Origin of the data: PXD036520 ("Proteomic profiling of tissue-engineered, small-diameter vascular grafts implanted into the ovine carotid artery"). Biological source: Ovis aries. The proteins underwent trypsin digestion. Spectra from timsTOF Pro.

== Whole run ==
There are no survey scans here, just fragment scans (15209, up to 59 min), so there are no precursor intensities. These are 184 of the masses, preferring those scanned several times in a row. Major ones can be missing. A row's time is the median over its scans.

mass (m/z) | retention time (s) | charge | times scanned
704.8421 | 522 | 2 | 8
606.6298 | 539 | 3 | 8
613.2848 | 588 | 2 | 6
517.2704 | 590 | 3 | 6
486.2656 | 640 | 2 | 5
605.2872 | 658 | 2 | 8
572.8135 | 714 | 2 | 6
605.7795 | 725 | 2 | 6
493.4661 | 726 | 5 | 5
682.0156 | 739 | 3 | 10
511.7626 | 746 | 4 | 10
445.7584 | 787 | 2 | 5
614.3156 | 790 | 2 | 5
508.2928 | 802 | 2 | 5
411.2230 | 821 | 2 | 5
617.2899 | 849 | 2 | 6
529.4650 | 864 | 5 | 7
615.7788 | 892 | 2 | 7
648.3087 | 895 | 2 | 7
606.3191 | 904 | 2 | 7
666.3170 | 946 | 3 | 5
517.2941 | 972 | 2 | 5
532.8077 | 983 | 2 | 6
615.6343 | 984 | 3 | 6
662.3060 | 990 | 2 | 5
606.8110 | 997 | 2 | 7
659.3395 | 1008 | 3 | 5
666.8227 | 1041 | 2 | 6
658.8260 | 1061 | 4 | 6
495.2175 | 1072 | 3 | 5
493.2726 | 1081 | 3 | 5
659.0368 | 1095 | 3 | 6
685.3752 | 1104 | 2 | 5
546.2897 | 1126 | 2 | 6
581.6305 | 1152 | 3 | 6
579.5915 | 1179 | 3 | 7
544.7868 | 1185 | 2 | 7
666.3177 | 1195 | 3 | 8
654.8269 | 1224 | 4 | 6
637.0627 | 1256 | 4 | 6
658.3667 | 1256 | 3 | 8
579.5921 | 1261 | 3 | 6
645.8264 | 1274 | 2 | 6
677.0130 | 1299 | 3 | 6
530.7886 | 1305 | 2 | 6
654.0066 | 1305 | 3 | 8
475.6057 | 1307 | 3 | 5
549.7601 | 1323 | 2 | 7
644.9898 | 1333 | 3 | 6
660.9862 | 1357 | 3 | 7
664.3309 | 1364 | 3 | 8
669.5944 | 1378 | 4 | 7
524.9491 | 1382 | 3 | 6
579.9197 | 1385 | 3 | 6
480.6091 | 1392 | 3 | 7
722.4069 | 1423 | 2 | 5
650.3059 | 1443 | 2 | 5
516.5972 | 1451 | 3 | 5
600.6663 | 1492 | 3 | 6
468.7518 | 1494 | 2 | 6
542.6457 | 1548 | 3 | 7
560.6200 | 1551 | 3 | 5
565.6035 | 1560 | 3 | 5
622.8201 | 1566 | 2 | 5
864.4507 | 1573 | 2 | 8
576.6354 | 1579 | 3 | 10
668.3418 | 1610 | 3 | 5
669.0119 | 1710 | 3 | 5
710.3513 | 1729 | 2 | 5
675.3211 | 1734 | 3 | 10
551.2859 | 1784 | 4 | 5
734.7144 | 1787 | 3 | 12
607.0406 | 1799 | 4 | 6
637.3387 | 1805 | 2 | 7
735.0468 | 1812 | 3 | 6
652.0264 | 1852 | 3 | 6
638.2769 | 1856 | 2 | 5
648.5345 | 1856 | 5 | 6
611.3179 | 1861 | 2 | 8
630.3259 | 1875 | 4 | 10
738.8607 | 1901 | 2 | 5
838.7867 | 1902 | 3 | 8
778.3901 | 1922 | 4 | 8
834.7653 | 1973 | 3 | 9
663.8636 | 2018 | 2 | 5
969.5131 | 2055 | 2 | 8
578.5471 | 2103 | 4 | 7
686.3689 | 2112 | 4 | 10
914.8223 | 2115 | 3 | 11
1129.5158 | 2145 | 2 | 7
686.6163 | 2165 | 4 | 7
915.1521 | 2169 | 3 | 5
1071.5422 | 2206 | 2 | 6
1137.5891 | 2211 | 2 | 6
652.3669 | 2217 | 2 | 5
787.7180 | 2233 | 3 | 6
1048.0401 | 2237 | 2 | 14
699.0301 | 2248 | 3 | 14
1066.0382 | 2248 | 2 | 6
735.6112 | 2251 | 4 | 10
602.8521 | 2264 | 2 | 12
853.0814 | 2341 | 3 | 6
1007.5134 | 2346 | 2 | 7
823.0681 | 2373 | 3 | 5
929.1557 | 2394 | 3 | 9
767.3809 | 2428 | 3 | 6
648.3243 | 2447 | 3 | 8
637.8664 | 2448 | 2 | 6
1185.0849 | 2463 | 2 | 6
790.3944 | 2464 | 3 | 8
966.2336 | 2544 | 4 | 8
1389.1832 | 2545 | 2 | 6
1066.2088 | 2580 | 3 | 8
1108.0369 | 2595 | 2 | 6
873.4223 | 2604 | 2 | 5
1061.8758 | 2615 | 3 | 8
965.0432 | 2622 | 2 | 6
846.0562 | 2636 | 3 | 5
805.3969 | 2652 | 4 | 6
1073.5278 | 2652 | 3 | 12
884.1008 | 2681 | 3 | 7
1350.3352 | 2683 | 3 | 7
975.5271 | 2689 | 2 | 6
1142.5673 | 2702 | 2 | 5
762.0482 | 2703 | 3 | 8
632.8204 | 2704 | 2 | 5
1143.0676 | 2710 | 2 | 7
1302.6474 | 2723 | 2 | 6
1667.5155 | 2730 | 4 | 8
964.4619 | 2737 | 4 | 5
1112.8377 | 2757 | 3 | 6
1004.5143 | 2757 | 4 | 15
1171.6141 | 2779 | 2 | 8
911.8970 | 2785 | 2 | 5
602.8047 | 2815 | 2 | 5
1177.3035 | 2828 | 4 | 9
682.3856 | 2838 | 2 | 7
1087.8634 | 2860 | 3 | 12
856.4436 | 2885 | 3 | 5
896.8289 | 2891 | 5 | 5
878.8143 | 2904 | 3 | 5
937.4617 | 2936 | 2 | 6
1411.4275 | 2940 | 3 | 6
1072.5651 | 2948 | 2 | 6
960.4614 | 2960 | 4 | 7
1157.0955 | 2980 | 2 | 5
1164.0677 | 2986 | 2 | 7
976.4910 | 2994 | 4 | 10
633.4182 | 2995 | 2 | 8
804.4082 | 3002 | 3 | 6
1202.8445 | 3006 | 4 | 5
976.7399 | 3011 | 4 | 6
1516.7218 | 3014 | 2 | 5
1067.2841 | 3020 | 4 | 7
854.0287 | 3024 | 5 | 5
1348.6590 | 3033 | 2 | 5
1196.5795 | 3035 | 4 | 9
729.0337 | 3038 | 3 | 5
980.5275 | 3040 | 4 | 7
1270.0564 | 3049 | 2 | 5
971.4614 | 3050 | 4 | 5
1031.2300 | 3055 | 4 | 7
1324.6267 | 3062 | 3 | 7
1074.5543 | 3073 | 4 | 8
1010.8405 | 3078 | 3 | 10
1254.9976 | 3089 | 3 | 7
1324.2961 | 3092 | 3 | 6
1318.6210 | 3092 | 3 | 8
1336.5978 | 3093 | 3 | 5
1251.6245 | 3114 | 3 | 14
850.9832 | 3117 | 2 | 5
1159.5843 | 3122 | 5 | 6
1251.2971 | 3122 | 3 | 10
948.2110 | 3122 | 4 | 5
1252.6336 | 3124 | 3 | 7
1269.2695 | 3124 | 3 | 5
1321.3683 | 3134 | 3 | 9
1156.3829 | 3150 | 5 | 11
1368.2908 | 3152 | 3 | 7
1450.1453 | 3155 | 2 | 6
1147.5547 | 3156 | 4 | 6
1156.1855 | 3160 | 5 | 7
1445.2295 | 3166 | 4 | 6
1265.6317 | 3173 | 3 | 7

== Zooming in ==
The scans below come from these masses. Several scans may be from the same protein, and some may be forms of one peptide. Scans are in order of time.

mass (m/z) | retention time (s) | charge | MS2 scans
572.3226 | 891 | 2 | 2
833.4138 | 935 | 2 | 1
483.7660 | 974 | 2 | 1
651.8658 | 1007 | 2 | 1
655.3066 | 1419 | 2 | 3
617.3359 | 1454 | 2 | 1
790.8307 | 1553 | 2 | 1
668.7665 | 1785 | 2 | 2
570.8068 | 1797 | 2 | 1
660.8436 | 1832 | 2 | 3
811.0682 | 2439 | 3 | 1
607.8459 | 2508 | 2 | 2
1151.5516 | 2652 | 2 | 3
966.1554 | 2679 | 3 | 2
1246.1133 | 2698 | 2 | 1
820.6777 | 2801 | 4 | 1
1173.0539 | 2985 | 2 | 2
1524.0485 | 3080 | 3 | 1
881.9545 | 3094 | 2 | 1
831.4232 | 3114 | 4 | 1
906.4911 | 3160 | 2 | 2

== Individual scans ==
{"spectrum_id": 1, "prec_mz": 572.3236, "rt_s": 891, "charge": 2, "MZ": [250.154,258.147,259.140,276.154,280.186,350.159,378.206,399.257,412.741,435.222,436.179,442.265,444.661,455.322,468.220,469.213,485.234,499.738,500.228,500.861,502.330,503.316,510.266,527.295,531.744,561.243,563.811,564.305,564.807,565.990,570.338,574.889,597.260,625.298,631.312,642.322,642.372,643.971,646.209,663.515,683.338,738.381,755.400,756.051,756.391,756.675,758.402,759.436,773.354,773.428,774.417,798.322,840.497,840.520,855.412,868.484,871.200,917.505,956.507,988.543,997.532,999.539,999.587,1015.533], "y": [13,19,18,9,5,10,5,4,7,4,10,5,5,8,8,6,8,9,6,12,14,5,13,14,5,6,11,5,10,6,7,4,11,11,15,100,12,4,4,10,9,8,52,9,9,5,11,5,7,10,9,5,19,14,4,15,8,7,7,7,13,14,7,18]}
Matches:
- RIEQDLLEK 98%
Protein: Nexilin F-actin binding protein (NEXN, A0AC11C2V9)
Marked peaks: {"y2-H2O": 258.147, "y2": 276.154, "b6++": 378.206, "y4": 502.330, "b4-NH3": 510.266, "b4": 527.295, "prec-NH3++": 563.811, "b5-NH3": 625.298, "b5": 642.322, "b6-NH3": 738.381, "b6": 755.400, "a7": 840.497, "b7": 868.484, "b8": 997.532}

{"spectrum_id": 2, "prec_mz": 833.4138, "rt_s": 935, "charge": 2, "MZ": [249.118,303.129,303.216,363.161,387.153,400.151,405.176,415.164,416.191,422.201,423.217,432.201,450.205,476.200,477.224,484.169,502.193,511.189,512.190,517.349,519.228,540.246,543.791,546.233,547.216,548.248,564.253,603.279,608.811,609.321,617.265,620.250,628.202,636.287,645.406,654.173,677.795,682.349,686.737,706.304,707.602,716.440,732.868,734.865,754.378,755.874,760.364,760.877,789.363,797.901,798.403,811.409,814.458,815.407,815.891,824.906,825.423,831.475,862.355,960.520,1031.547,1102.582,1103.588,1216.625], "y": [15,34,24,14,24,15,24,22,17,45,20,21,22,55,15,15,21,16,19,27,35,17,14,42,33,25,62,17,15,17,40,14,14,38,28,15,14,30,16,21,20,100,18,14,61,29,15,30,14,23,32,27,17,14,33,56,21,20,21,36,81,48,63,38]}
Matches:
- ASSGFNAAEDAQTLRK 99%
Protein: Annexin A4 (ANXA4, A0AC11B1F6)
Marked peaks: {"b4": 303.129, "y2": 303.216, "AAED internal": 387.153, "a5": 422.201, "b5": 450.205, "y4": 517.349, "b6-H2O": 546.233, "b6-NH3": 547.216, "y11++": 608.811, "b7-H2O": 617.265, "y5": 645.406, "y12++": 682.349, "b8": 706.304, "y6": 716.440, "y14++": 754.378, "b15++": 760.364, "y15++": 797.901, "y15++ isotope": 798.403, "prec-NH3++": 824.906, "y7": 831.475, "y8": 960.520, "y9": 1031.547, "y10": 1102.582, "y10 isotope": 1103.588, "y11": 1216.625}

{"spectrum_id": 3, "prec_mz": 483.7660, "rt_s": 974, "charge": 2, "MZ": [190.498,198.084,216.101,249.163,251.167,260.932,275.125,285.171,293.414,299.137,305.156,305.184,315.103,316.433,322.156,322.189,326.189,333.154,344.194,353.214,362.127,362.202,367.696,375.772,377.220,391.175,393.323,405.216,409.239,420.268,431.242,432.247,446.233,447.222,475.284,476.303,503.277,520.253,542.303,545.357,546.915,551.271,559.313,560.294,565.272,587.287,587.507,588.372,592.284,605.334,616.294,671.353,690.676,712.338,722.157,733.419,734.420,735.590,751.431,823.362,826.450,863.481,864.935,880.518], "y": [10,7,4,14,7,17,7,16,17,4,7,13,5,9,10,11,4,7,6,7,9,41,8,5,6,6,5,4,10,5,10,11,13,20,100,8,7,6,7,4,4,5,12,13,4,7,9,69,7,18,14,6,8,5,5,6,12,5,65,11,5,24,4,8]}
Matches:
- SQYLLGGTK 99%
Protein: Protein phosphatase 1 regulatory subunit 12A (PPP1R12A, A0AC11B2T0)
Marked peaks: {"b2-H2O": 198.084, "b2": 216.101, "y3": 305.184, "y4-H2O": 344.194, "y4": 362.202, "QYL internal": 405.216, "y8-H2O++": 431.242, "y5": 475.284, "y6": 588.372, "b5": 605.334, "y7-H2O": 733.419, "y7-NH3": 734.420, "y7": 751.431}

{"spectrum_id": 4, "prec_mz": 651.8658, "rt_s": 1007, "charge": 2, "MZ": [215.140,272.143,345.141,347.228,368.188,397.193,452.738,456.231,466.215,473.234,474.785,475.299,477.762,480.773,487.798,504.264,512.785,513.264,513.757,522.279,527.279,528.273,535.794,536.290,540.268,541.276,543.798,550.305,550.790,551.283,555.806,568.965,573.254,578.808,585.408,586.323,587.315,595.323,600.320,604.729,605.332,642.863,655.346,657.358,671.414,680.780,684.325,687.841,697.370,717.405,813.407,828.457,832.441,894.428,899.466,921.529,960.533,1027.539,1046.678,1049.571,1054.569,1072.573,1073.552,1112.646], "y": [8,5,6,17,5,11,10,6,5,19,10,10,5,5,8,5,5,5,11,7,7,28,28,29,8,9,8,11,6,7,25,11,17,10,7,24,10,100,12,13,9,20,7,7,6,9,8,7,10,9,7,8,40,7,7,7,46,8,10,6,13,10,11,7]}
Matches:
- ITQKDIEQSIK 99%
Protein: Annexin A4 (ANXA4, A0AC11B1F6)
Marked peaks: {"b2": 215.140, "EQS internal": 345.141, "y3": 347.228, "TQKD internal": 473.234, "y8++": 480.773, "b9-H2O++": 513.264, "b9-NH3++": 513.757, "b9++": 522.279, "y9-H2O++": 535.794, "y9-NH3++": 536.290, "b10++": 578.808, "b5": 586.323, "y5-NH3": 587.315, "y10++": 595.323, "prec-H2O++": 642.863, "y6": 717.405, "b7": 828.457, "y7": 832.441, "y8": 960.533}

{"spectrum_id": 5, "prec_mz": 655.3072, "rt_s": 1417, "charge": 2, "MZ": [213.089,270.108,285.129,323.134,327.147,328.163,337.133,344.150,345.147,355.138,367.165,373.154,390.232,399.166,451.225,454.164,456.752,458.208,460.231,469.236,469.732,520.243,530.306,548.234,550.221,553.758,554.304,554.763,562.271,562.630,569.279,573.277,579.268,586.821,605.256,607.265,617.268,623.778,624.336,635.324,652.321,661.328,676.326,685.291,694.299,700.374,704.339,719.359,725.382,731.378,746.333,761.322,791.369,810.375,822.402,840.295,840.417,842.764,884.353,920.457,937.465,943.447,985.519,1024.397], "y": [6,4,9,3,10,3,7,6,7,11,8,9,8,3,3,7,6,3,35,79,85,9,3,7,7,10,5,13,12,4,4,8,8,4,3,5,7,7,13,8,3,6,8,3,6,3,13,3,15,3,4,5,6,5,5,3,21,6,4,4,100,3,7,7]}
Matches:
- EGWPDTAYGVSK 99%
Protein: Uncharacterized protein (LOC101114408, A0AC11D9C2)
Marked peaks: {"PD internal": 213.089, "b3-H2O": 355.138, "b3": 373.154, "y4": 390.232, "WPD internal": 399.166, "y9-H2O++": 460.231, "y9++": 469.236, "PDTAY internal": 548.234, "y10-NH3++": 553.758, "y10++": 562.271, "PDTAYG internal": 605.256, "y6": 624.336, "y7": 725.382, "y8-H2O": 822.402, "y8": 840.417, "y9": 937.465}

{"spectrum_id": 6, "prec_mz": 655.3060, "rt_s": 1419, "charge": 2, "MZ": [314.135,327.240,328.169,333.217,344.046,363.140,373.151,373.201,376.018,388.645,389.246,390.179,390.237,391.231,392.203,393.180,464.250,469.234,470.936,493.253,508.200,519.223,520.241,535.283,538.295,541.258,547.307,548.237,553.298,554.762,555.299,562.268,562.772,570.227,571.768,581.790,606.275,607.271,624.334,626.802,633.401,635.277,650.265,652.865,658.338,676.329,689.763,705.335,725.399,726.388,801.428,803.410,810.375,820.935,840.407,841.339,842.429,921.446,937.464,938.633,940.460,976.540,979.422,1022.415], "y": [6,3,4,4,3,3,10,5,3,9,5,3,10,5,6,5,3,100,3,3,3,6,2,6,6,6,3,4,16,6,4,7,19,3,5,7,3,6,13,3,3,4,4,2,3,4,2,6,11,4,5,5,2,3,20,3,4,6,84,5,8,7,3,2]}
The same precursor as scan 5 and at about the same time. Recurring here: that scan's b3, y4, y6, y8, y9, y9++ and y10++.
Matches:
- EGWPDTAYGVSK 99%
Protein: Uncharacterized protein (LOC101114408, A0AC11D9C2)
Marked peaks: {"PDT internal": 314.135, "y3": 333.217, "b3": 373.151, "y4": 390.237, "TAYG internal": 393.180, "y9++": 469.234, "y5-H2O": 535.283, "PDTAY internal": 548.237, "y5": 553.298, "y10++": 562.268, "y6": 624.334, "y8": 840.407, "y9": 937.464}

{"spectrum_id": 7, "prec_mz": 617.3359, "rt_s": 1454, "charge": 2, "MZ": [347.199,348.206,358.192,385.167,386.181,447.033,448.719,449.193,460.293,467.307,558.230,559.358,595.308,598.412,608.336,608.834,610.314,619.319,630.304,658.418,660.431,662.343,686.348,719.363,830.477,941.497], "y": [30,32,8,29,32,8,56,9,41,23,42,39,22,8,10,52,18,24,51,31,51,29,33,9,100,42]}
Matches:
- QFQGDVVLTAR 99%
Protein: Uncharacterized protein (LOC101114408, A0AC11D9C2)
Marked peaks: {"y3": 347.199, "b3-H2O": 386.181, "y4": 460.293, "b5-H2O": 558.230, "y5": 559.358, "prec-H2O++": 608.336, "y6": 658.418, "y8": 830.477, "y9-NH3": 941.497}

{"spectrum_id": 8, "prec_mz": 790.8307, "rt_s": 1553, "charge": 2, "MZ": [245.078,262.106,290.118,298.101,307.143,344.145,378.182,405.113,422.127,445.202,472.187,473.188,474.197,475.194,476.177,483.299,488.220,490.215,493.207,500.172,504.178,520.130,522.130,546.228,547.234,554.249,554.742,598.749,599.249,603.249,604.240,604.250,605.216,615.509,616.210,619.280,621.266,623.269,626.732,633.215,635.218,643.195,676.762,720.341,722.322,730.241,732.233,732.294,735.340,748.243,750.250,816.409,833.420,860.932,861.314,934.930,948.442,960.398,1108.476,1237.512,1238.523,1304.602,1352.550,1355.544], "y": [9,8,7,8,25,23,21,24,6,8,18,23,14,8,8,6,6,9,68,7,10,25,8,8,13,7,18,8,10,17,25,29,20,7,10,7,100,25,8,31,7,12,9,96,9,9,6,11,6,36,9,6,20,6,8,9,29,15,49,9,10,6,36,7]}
Matches:
- DIDEC[Carbamidomethyl]DIVQDAC[Carbamidomethyl]K 99%
Protein: EGF containing fibulin extracellular matrix protein 1 (EFEMP1, A0AC11EP16)
Marked peaks: {"DE internal": 245.078, "y2-NH3": 290.118, "y2": 307.143, "b3": 344.145, "y3": 378.182, "b4": 473.188, "y4-H2O": 475.194, "y4-NH3": 476.177, "C[Carbamidomethyl]DIV internal": 488.220, "y4": 493.207, "DEC[Carbamidomethyl]D internal": 520.130, "y9-NH3++": 546.228, "y9++": 554.742, "y5-H2O": 603.249, "y5-NH3": 604.240, "y5": 621.266, "b5": 633.215, "y6": 720.341, "b6-H2O": 730.241, "b6": 748.243, "y7": 833.420, "y8": 948.442, "b8": 960.398, "y9": 1108.476, "y10": 1237.512, "y10 isotope": 1238.523, "y11": 1352.550}

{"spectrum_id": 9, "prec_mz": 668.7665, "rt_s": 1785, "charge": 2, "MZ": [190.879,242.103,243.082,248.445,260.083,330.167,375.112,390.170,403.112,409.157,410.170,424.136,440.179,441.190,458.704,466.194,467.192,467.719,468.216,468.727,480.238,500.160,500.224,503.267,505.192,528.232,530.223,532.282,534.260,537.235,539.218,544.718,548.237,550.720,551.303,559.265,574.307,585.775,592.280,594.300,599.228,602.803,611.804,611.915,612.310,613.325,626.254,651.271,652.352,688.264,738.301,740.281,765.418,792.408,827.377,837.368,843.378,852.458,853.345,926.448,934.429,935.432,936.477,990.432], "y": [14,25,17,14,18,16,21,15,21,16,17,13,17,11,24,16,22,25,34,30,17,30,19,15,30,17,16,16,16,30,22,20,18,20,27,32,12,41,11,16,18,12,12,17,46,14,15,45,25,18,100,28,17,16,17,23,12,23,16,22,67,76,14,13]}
Matches:
- C[Pyro-carbamidomethyl]VC[Carbamidomethyl]PVSNAMC[Carbamidomethyl]R 75%
Protein: EGF containing fibulin extracellular matrix protein 1 (EFEMP1, A0AC11EP16), if the peptide is right
Marked peaks: {"b2": 243.082, "a3": 375.112, "b3": 403.112, "y8-H2O++": 458.704, "y3": 466.194, "y8++": 467.719, "b4": 500.160, "y4": 537.235, "y9-NH3++": 539.218, "b5": 599.228, "y5": 651.271, "y6": 738.301, "y7": 837.368, "b8-H2O": 853.345, "y8": 934.429, "y8 isotope": 935.432}

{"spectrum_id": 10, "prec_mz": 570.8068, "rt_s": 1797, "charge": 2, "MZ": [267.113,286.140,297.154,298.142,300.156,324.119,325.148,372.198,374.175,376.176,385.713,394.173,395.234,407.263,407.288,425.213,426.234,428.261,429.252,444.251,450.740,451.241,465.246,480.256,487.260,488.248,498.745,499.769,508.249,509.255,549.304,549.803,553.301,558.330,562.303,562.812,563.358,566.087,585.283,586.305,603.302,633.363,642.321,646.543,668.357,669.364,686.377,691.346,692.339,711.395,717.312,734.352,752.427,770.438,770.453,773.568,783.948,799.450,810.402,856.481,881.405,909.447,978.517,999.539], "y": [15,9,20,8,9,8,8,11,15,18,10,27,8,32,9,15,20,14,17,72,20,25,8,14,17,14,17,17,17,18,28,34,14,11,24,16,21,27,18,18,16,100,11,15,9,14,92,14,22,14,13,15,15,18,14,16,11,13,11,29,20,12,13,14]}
Matches:
- [Carbamyl]-VVEHPEFLK 85%
Protein: Gelsolin (GSN, Q3SX14, Bos taurus), a common contaminant
Marked peaks: {"y6++": 385.713, "y3": 407.263, "a4": 480.256, "y8++": 499.769, "b4": 508.249, "prec-NH3++": 562.303, "y5": 633.363, "b6": 734.352, "b7": 881.405}

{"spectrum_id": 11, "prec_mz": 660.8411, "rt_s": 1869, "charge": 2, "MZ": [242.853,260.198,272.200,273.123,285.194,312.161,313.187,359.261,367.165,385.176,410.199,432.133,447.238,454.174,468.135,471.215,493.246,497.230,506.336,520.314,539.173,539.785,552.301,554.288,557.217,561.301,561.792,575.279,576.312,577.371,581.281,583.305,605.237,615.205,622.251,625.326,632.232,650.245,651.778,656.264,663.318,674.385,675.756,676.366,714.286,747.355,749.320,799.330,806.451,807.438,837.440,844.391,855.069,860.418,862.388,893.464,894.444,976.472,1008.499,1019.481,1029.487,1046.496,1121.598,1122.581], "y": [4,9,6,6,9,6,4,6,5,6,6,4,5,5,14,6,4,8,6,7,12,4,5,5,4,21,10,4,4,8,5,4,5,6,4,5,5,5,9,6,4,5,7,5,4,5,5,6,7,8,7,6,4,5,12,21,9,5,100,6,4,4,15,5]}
Matches:
- AGALN[Deamidated]SNDAFVLK 95%
- AGALNSN[Deamidated]DAFVLK 5%
The doubt is over which residue is modified.
Protein: Gelsolin (GSN, Q3SX14, Bos taurus), a common contaminant
Marked peaks (top candidate): {"y2": 260.198, "a4": 285.194, "b4": 313.187, "y3": 359.261, "b5-H2O": 410.199, "y8++": 447.238, "b6-H2O": 497.230, "y4": 506.336, "y10-H2O++": 552.301, "y10++": 561.301, "y5": 577.371, "y12++": 625.326, "y6-H2O": 674.385, "y7": 806.451, "y8": 893.464, "y9": 1008.499, "y10": 1121.598}

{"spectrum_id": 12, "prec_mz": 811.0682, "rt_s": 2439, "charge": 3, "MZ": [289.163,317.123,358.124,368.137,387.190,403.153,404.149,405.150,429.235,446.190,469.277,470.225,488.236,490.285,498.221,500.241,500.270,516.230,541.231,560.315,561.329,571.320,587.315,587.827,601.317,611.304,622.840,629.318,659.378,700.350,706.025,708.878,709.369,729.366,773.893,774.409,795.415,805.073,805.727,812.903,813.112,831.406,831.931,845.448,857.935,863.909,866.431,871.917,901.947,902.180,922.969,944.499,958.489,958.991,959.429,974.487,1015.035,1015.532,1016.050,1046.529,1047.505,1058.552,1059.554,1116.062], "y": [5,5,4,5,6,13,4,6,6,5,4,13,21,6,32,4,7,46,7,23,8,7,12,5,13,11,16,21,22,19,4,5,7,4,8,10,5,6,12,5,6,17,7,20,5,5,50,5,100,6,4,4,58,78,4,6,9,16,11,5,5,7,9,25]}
Matches:
- AEDSLLAADETAAKAEADVASLNR 99%
Protein: Tropomyosin 1 (TPM1, A0AC11BA39)
Marked peaks: {"y2": 289.163, "b4": 403.153, "DSLL internal": 429.235, "a5": 488.236, "b5-H2O": 498.221, "b5": 516.230, "y5": 560.315, "y11++": 587.315, "a6": 601.317, "b6-H2O": 611.304, "y12++": 622.840, "b6": 629.318, "y6": 659.378, "b7": 700.350, "y14++": 708.878, "b15++": 729.366, "y7": 774.409, "prec-H2O+++": 805.073, "y8": 845.448, "y17++": 866.431, "y18++": 901.947, "y19++": 958.489, "y19++ isotope": 958.991, "y9": 974.487, "y20++": 1015.035, "y20++ isotope": 1015.532, "y21++": 1058.552, "y22++": 1116.062}

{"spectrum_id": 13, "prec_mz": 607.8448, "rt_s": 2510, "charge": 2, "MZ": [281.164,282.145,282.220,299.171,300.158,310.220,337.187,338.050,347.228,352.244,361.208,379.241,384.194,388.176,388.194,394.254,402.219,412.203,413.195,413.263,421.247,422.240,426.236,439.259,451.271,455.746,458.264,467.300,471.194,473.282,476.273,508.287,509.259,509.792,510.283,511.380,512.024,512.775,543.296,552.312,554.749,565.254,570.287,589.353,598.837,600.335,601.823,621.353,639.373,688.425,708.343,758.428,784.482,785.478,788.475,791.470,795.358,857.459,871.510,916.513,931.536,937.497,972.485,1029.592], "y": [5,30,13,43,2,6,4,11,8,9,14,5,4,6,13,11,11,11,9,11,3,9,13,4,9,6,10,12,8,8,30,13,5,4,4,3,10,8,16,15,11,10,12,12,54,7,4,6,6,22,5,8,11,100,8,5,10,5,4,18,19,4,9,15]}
Matches:
- QGLMPVLESLK 99%
Protein: Apolipoprotein A1 (APOA1, A0AC11CS51)
Marked peaks: {"b3-H2O": 281.164, "b3-NH3": 282.145, "b3": 299.171, "y3": 347.228, "b4-H2O": 412.203, "y4-H2O": 458.264, "y4": 476.273, "b5-H2O": 509.259, "y5": 589.353, "prec-H2O++": 598.837, "PVLESL internal": 639.373, "y6": 688.425, "y7": 785.478, "y8": 916.513, "b9-H2O": 937.497, "y9": 1029.592}

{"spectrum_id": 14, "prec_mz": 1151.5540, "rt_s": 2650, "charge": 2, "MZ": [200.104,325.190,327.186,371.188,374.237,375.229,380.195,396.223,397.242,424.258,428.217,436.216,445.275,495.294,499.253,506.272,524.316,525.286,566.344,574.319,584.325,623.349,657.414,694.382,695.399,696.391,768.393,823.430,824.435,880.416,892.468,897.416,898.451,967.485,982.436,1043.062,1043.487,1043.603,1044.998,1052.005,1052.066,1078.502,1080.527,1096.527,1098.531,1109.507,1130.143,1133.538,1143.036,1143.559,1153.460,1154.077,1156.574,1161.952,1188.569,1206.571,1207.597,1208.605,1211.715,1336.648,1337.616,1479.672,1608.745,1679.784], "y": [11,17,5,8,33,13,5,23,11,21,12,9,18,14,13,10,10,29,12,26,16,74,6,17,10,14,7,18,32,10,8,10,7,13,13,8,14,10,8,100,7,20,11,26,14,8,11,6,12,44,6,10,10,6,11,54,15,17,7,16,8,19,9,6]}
Matches:
- AQPVQVAEGSEPDSFWEALGGK 99%
Protein: Gelsolin (GSN, Q3SX14, Bos taurus), a common contaminant
Marked peaks: {"b2": 200.104, "y4": 374.237, "b4": 396.223, "PVQV internal": 424.258, "QVAE internal": 428.217, "y5": 445.275, "PVQVA internal": 495.294, "b5-H2O": 506.272, "y6": 574.319, "b6": 623.349, "b7": 694.382, "b8": 823.430, "b10": 967.485, "y20-NH3++": 1043.487, "y20++": 1052.005, "b11-H2O": 1078.502, "b11": 1096.527, "y10": 1109.507, "prec-NH3++": 1143.036, "y11-H2O": 1188.569, "y11": 1206.571, "y14": 1479.672}

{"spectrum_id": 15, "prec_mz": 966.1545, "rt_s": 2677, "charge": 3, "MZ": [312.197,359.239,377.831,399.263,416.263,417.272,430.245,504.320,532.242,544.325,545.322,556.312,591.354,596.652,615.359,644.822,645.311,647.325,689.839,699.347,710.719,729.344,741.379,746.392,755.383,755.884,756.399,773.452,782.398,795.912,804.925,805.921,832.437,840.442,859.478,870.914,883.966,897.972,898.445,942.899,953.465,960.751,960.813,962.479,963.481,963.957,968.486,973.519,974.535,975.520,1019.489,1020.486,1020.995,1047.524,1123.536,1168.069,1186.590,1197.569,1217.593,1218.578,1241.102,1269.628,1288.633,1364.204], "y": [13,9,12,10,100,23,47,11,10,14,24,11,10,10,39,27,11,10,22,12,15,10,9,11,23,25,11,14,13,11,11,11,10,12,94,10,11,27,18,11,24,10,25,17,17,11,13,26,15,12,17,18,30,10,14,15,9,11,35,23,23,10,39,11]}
Matches:
- LYKVSN[Deamidated]GAGTMSVSLVADENPFAQGALR 75%
Protein: Gelsolin (GSN, Q3SX14, Bos taurus), a common contaminant, if the peptide is right
Marked peaks: {"y3": 359.239, "VSLV internal": 399.263, "y4": 416.263, "y8++": 430.245, "b4": 504.320, "y5": 544.325, "b5": 591.354, "y6": 615.359, "y12++": 644.822, "b14-H2O++": 689.839, "b15-H2O++": 746.392, "b15++": 755.383, "b15++ isotope": 755.884, "b16-H2O++": 795.912, "b16++": 804.925, "b17++": 840.442, "y8": 859.478, "b19-H2O++": 953.465, "b19++": 962.479, "y9": 973.519, "b20++": 1019.489, "b11": 1123.536, "b23-H2O++": 1168.069, "y11": 1217.593, "b24++": 1241.102, "b25++": 1269.628, "y12": 1288.633}

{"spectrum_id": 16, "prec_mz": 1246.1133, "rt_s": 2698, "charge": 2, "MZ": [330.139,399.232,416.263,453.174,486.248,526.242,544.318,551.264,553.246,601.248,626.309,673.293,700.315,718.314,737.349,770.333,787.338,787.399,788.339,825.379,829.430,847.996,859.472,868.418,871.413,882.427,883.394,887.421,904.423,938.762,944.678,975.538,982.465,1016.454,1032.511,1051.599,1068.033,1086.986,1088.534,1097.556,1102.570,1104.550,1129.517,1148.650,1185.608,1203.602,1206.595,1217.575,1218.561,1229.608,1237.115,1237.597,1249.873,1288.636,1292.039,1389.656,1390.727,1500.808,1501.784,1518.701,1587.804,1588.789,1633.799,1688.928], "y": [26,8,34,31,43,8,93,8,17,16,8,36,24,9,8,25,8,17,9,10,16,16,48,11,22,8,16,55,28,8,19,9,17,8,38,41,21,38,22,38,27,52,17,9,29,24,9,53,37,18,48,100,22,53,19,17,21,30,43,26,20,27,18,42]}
Matches:
- VSNGAGTMSVSLVADENPFAQGALR 90%
Protein: Gelsolin (GSN, Q3SX14, Bos taurus), a common contaminant
Marked peaks: {"SNGA internal": 330.139, "y4-NH3": 399.232, "y4": 416.263, "y5": 544.318, "b8-H2O": 700.315, "b8": 718.314, "b9-H2O": 787.338, "b9-NH3": 788.339, "y8": 859.472, "b10": 904.423, "y10": 1102.570, "b12": 1104.550, "b13-H2O": 1185.608, "b13": 1203.602, "y11": 1217.575, "prec-H2O++": 1237.115, "prec-NH3++": 1237.597, "y12": 1288.636, "b15": 1389.656, "y14": 1500.808, "b16": 1518.701, "y15": 1587.804}

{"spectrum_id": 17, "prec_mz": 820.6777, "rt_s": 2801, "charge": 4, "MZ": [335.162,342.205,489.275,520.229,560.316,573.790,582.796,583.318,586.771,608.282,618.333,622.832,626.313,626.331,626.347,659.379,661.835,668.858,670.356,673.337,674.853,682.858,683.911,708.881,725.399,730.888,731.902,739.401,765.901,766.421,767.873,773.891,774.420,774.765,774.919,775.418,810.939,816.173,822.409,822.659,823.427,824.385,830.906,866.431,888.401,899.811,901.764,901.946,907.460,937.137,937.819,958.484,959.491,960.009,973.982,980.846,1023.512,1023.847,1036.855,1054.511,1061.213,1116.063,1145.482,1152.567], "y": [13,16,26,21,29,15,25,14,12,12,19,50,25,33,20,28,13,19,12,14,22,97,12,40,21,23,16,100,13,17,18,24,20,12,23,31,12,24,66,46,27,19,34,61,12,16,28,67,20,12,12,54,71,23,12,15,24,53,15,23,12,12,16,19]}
Against scan 12, this peptide measures about 848.50 Da heavier. The peaks in common include that scan's y6, y7, y12++, y14++, y17++, y18++, y19++ and y22++.
Matches:
- VLEELHKAEDSLLAADETAAKAEADVASLNR 99%
Protein: Tropomyosin 1 (TPM1, A0AC11BA39)
Marked peaks: {"b3": 342.205, "y4": 489.275, "y5": 560.316, "b10-H2O++": 573.790, "b10++": 582.796, "y12++": 622.832, "b11++": 626.313, "y6": 659.379, "b12++": 682.858, "y14++": 708.881, "b13-NH3++": 730.888, "b13++": 739.401, "b14-H2O++": 765.901, "y7": 774.420, "b14++": 774.919, "b14++ isotope": 775.418, "prec-H2O++++": 816.173, "y16-NH3++": 822.409, "y16++": 830.906, "y17++": 866.431, "y18++": 901.946, "b26+++": 907.460, "y27+++": 937.137, "y19++": 958.484, "b18-H2O++": 973.982, "y22++": 1116.063}

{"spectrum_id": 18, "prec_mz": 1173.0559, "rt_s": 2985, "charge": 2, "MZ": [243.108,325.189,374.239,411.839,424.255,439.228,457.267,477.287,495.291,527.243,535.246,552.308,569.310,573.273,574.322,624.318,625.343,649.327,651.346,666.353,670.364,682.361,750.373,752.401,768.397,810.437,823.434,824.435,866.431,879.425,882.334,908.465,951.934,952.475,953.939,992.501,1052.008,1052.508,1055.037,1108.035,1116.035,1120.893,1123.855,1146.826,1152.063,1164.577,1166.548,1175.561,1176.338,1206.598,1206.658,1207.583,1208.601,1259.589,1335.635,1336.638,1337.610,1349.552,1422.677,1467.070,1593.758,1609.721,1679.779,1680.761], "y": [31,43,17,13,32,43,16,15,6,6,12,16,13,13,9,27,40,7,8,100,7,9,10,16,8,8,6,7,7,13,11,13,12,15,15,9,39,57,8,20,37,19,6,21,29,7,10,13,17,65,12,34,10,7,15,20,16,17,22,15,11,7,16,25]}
Matches:
- [Carbamyl]-AQPVQVAEGSEPDSFWEALGGK 40%
Protein: Gelsolin (GSN, Q3SX14, Bos taurus), a common contaminant, if the peptide is right
Marked peaks: {"b2": 243.108, "QPV internal": 325.189, "y4": 374.239, "PVQV internal": 424.255, "b4": 439.228, "PVQVA internal": 495.291, "y6": 574.322, "b6-NH3": 649.327, "b6": 666.353, "b8": 866.431, "y18++": 953.939, "y20++": 1052.008, "y20++ isotope": 1052.508, "y21++": 1116.035, "y11": 1206.598, "y12": 1335.635, "y12 isotope": 1336.638, "y13": 1422.677, "y16": 1679.779}

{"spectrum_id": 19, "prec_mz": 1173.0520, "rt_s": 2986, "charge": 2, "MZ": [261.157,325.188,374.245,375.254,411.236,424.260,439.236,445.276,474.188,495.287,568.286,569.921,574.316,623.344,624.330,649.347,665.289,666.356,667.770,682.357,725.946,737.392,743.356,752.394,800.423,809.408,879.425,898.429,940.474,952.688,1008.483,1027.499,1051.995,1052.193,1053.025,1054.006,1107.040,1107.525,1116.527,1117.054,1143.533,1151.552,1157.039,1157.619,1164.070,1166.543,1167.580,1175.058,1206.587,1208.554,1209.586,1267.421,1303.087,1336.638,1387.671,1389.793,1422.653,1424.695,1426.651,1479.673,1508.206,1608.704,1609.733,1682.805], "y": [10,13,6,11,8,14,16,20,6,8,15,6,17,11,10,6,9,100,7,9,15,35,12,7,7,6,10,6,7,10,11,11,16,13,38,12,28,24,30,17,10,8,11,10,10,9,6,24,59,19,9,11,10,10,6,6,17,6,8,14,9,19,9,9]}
Compared with scan 14, the neutral mass is about 43.00 Da heavier. Recurring here: scan 14's y4, y5, y6, y11, y14 and y20++. Moved by the same mass: that scan's b6 to 666.356, b7 to 737.392.
Matches:
- [Carbamyl]-AQPVQVAEGSEPDSFWEALGGK 90%
Protein: Gelsolin (GSN, Q3SX14, Bos taurus), a common contaminant
Marked peaks: {"y3": 261.157, "QPV internal": 325.188, "y4": 374.245, "a4": 411.236, "b4": 439.236, "y5": 445.276, "y6": 574.316, "PVQVAE internal": 624.330, "b6": 666.356, "b7": 737.392, "y20++": 1051.995, "y21-H2O++": 1107.040, "y21-NH3++": 1107.525, "prec-H2O++": 1164.070, "y11": 1206.587, "y13": 1422.653, "y14": 1479.673, "y15": 1608.704}

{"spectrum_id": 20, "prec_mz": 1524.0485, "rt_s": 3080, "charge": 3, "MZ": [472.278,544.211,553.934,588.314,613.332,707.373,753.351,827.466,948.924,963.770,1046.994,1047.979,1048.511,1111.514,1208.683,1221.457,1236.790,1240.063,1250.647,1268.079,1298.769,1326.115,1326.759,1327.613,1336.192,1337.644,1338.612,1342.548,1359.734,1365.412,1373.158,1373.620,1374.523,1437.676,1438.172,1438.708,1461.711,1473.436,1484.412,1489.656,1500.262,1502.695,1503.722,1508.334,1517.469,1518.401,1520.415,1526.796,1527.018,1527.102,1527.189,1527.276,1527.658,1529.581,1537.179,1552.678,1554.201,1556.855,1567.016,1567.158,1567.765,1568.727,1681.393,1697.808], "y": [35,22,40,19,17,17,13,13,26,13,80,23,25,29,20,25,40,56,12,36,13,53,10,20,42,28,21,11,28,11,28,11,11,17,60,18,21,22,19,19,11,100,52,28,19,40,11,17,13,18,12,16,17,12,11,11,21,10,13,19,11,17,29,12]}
Matches:
- ITVEEALAHPYLEQYYDPTDEPVAEEPFTFDMELDDLPK 90%
Protein: Mitogen-activated protein kinase 3 (MAPK3, A0AC11BV88)
Marked peaks: {"y4": 472.278, "b8": 827.466, "y16++": 948.924, "y18++": 1046.994, "y19++": 1111.514, "y22++": 1268.079, "b23++": 1337.644, "b24++": 1373.158, "b25++": 1437.676, "y26++": 1552.678, "y13": 1567.765}

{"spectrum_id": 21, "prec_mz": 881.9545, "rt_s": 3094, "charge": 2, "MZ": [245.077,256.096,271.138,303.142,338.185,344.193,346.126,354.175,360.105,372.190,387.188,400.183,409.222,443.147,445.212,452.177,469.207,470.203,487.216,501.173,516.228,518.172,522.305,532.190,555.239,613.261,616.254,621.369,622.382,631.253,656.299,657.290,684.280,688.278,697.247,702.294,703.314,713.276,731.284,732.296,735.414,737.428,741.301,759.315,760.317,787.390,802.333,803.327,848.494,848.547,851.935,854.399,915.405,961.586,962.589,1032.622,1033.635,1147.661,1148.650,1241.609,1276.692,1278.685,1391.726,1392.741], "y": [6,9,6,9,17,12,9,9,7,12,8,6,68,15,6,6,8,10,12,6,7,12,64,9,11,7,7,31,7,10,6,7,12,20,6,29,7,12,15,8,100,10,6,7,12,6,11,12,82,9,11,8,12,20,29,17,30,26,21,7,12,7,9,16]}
Matches:
- [Carbamyl]-GLGTDEDAIINVLAYR 85%
Protein: Annexin A4 (ANXA4, A0AC11B1F6)
Marked peaks: {"DE internal": 245.077, "b3": 271.138, "y2": 338.185, "a4": 344.193, "TDE internal": 346.126, "b4-H2O": 354.175, "DED internal": 360.105, "b4": 372.190, "LGTD internal": 387.188, "y3": 409.222, "b5-H2O": 469.207, "b5": 487.216, "y4": 522.305, "b6": 616.254, "y5": 621.369, "b7-H2O": 713.276, "b7": 731.284, "y6": 735.414, "b8": 802.333, "y7": 848.494, "b9": 915.405, "y8": 961.586, "y9": 1032.622, "y10": 1147.661, "b12": 1241.609, "y11": 1276.692, "y12": 1391.726}

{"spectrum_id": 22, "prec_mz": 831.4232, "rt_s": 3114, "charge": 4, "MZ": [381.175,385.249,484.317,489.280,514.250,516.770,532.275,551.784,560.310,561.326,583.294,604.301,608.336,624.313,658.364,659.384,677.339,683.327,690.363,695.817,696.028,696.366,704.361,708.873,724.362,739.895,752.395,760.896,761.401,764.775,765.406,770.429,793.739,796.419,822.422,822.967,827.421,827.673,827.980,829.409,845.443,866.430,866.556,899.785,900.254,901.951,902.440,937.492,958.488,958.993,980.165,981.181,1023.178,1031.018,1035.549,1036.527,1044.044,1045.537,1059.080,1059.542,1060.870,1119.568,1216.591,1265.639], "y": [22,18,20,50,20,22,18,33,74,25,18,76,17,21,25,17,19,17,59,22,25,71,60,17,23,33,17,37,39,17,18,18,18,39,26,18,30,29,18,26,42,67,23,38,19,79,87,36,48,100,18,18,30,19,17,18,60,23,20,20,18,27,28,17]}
Against scan 17, this peptide measures about 42.98 Da heavier. The peaks in common include that scan's y4, y5, y6, y14++, y17++, y18++ and y19++. Moved by the same mass, divided by the ion's charge: scan 17's b10++ to 604.301, b12++ to 704.361, b13++ to 760.896, b14++ to 796.419.
Matches:
- [Carbamyl]-VLEELHKAEDSLLAADETAAKAEADVASLNR 70%
Protein: Tropomyosin 1 (TPM1, A0AC11BA39), if the peptide is right
Marked peaks: {"y4": 489.280, "b4": 514.250, "y5": 560.310, "b10++": 604.301, "y6": 659.384, "b12++": 704.361, "y14++": 708.873, "b13-NH3++": 752.395, "b13++": 760.896, "b13++ isotope": 761.401, "b14++": 796.419, "y8": 845.443, "y17++": 866.430, "y18++": 901.951, "y19++": 958.488, "y19++ isotope": 958.993, "y28+++": 980.165, "y29+++": 1023.178, "b19-H2O++": 1031.018, "y10": 1045.537, "y30+++": 1060.870}

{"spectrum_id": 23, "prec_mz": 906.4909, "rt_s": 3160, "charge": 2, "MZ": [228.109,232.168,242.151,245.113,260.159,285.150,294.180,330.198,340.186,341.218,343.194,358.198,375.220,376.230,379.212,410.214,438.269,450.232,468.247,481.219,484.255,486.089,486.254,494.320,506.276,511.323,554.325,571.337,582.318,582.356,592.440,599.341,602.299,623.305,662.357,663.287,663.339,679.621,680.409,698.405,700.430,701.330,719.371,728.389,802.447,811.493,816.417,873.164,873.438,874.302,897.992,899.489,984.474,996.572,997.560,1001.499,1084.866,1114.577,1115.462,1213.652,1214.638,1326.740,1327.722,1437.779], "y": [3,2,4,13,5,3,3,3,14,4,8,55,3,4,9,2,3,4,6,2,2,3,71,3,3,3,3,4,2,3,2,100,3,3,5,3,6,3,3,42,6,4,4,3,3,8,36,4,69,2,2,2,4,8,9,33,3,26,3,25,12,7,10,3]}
Matches:
- [Acetyl]-TTLQIVLQGPGPWGFR 99%
Protein: Uncharacterized protein (JEQ12_011529, A0A6P7DB24)
Marked peaks: {"LQ internal": 242.151, "b2": 245.113, "a3": 330.198, "b3-H2O": 340.186, "QIV internal": 341.218, "b3": 358.198, "y3": 379.212, "b4-H2O": 468.247, "b4": 486.254, "b5-NH3": 582.318, "b5": 599.341, "b6-H2O": 680.409, "b6": 698.405, "y6": 719.371, "b7": 811.493, "y7": 816.417, "y8": 873.438, "prec-NH3++": 897.992, "y9-NH3": 984.474, "b9": 996.572, "y9": 1001.499, "y10": 1114.577, "y11": 1213.652, "y12": 1326.740, "y13-NH3": 1437.779}

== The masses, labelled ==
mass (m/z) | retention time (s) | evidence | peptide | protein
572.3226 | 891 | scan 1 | RIEQDLLEK | NEXN
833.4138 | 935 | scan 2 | ASSGFNAAEDAQTLRK | ANXA4
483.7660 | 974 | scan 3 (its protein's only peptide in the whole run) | SQYLLGGTK | PPP1R12A (rests on one peptide)
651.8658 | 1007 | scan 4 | ITQKDIEQSIK | ANXA4
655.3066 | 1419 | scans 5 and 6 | EGWPDTAYGVSK | Uncharacterized protein (A0AC11D9C2)
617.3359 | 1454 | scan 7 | QFQGDVVLTAR | Uncharacterized protein (A0AC11D9C2)
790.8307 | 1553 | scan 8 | DIDEC[Carbamidomethyl]DIVQDAC[Carbamidomethyl]K | EFEMP1
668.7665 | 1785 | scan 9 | C[Pyro-carbamidomethyl]VC[Carbamidomethyl]PVSNAMC[Carbamidomethyl]R (uncertain) | EFEMP1, if the peptide is right
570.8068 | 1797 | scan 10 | [Carbamyl]-VVEHPEFLK | GSN of Bos taurus, a contaminant
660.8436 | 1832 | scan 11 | AGALN[Deamidated]SNDAFVLK (site uncertain) | GSN of Bos taurus, a contaminant
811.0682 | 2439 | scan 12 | AEDSLLAADETAAKAEADVASLNR | TPM1
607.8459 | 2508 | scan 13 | QGLMPVLESLK | APOA1
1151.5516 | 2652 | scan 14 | AQPVQVAEGSEPDSFWEALGGK | GSN of Bos taurus, a contaminant
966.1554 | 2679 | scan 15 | LYKVSN[Deamidated]GAGTMSVSLVADENPFAQGALR (uncertain) | GSN of Bos taurus, a contaminant, if the peptide is right
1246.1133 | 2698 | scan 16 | VSNGAGTMSVSLVADENPFAQGALR | GSN of Bos taurus, a contaminant
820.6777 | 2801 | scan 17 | VLEELHKAEDSLLAADETAAKAEADVASLNR | TPM1
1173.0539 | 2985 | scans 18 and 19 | [Carbamyl]-AQPVQVAEGSEPDSFWEALGGK | GSN of Bos taurus, a contaminant
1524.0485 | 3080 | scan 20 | ITVEEALAHPYLEQYYDPTDEPVAEEPFTFDMELDDLPK | MAPK3
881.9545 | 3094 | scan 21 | [Carbamyl]-GLGTDEDAIINVLAYR | ANXA4
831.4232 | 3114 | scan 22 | [Carbamyl]-VLEELHKAEDSLLAADETAAKAEADVASLNR (uncertain) | TPM1, if the peptide is right
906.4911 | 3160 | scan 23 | [Acetyl]-TTLQIVLQGPGPWGFR | Uncharacterized protein (A0A6P7DB24)

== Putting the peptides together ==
- Scans 2, 4 and 21: 3 peptides of Annexin A4 (ANXA4, A0AC11B1F6). These scans cover residues 24-39, 43-58 and 229-239 of its 333 residues.
- Scans 5, 6 and 7: 2 peptides of Uncharacterized protein (LOC101114408, A0AC11D9C2). These scans cover residues 28-38 and 187-198 of its 277 residues.
- Scans 10, 11, 14, 16 and 19: 4 peptides of Gelsolin (GSN, Q3SX14, Bos taurus), a common contaminant. These scans cover residues 2-10, 252-276, 534-546 and 576-597 of its 731 residues. Scans 15 and 18 may belong here too.
- Scans 12 and 17: 2 peptides of Tropomyosin 1 (TPM1, A0AC11BA39). These scans cover residues 60-90 of its 281 residues. Scan 22 may belong here too.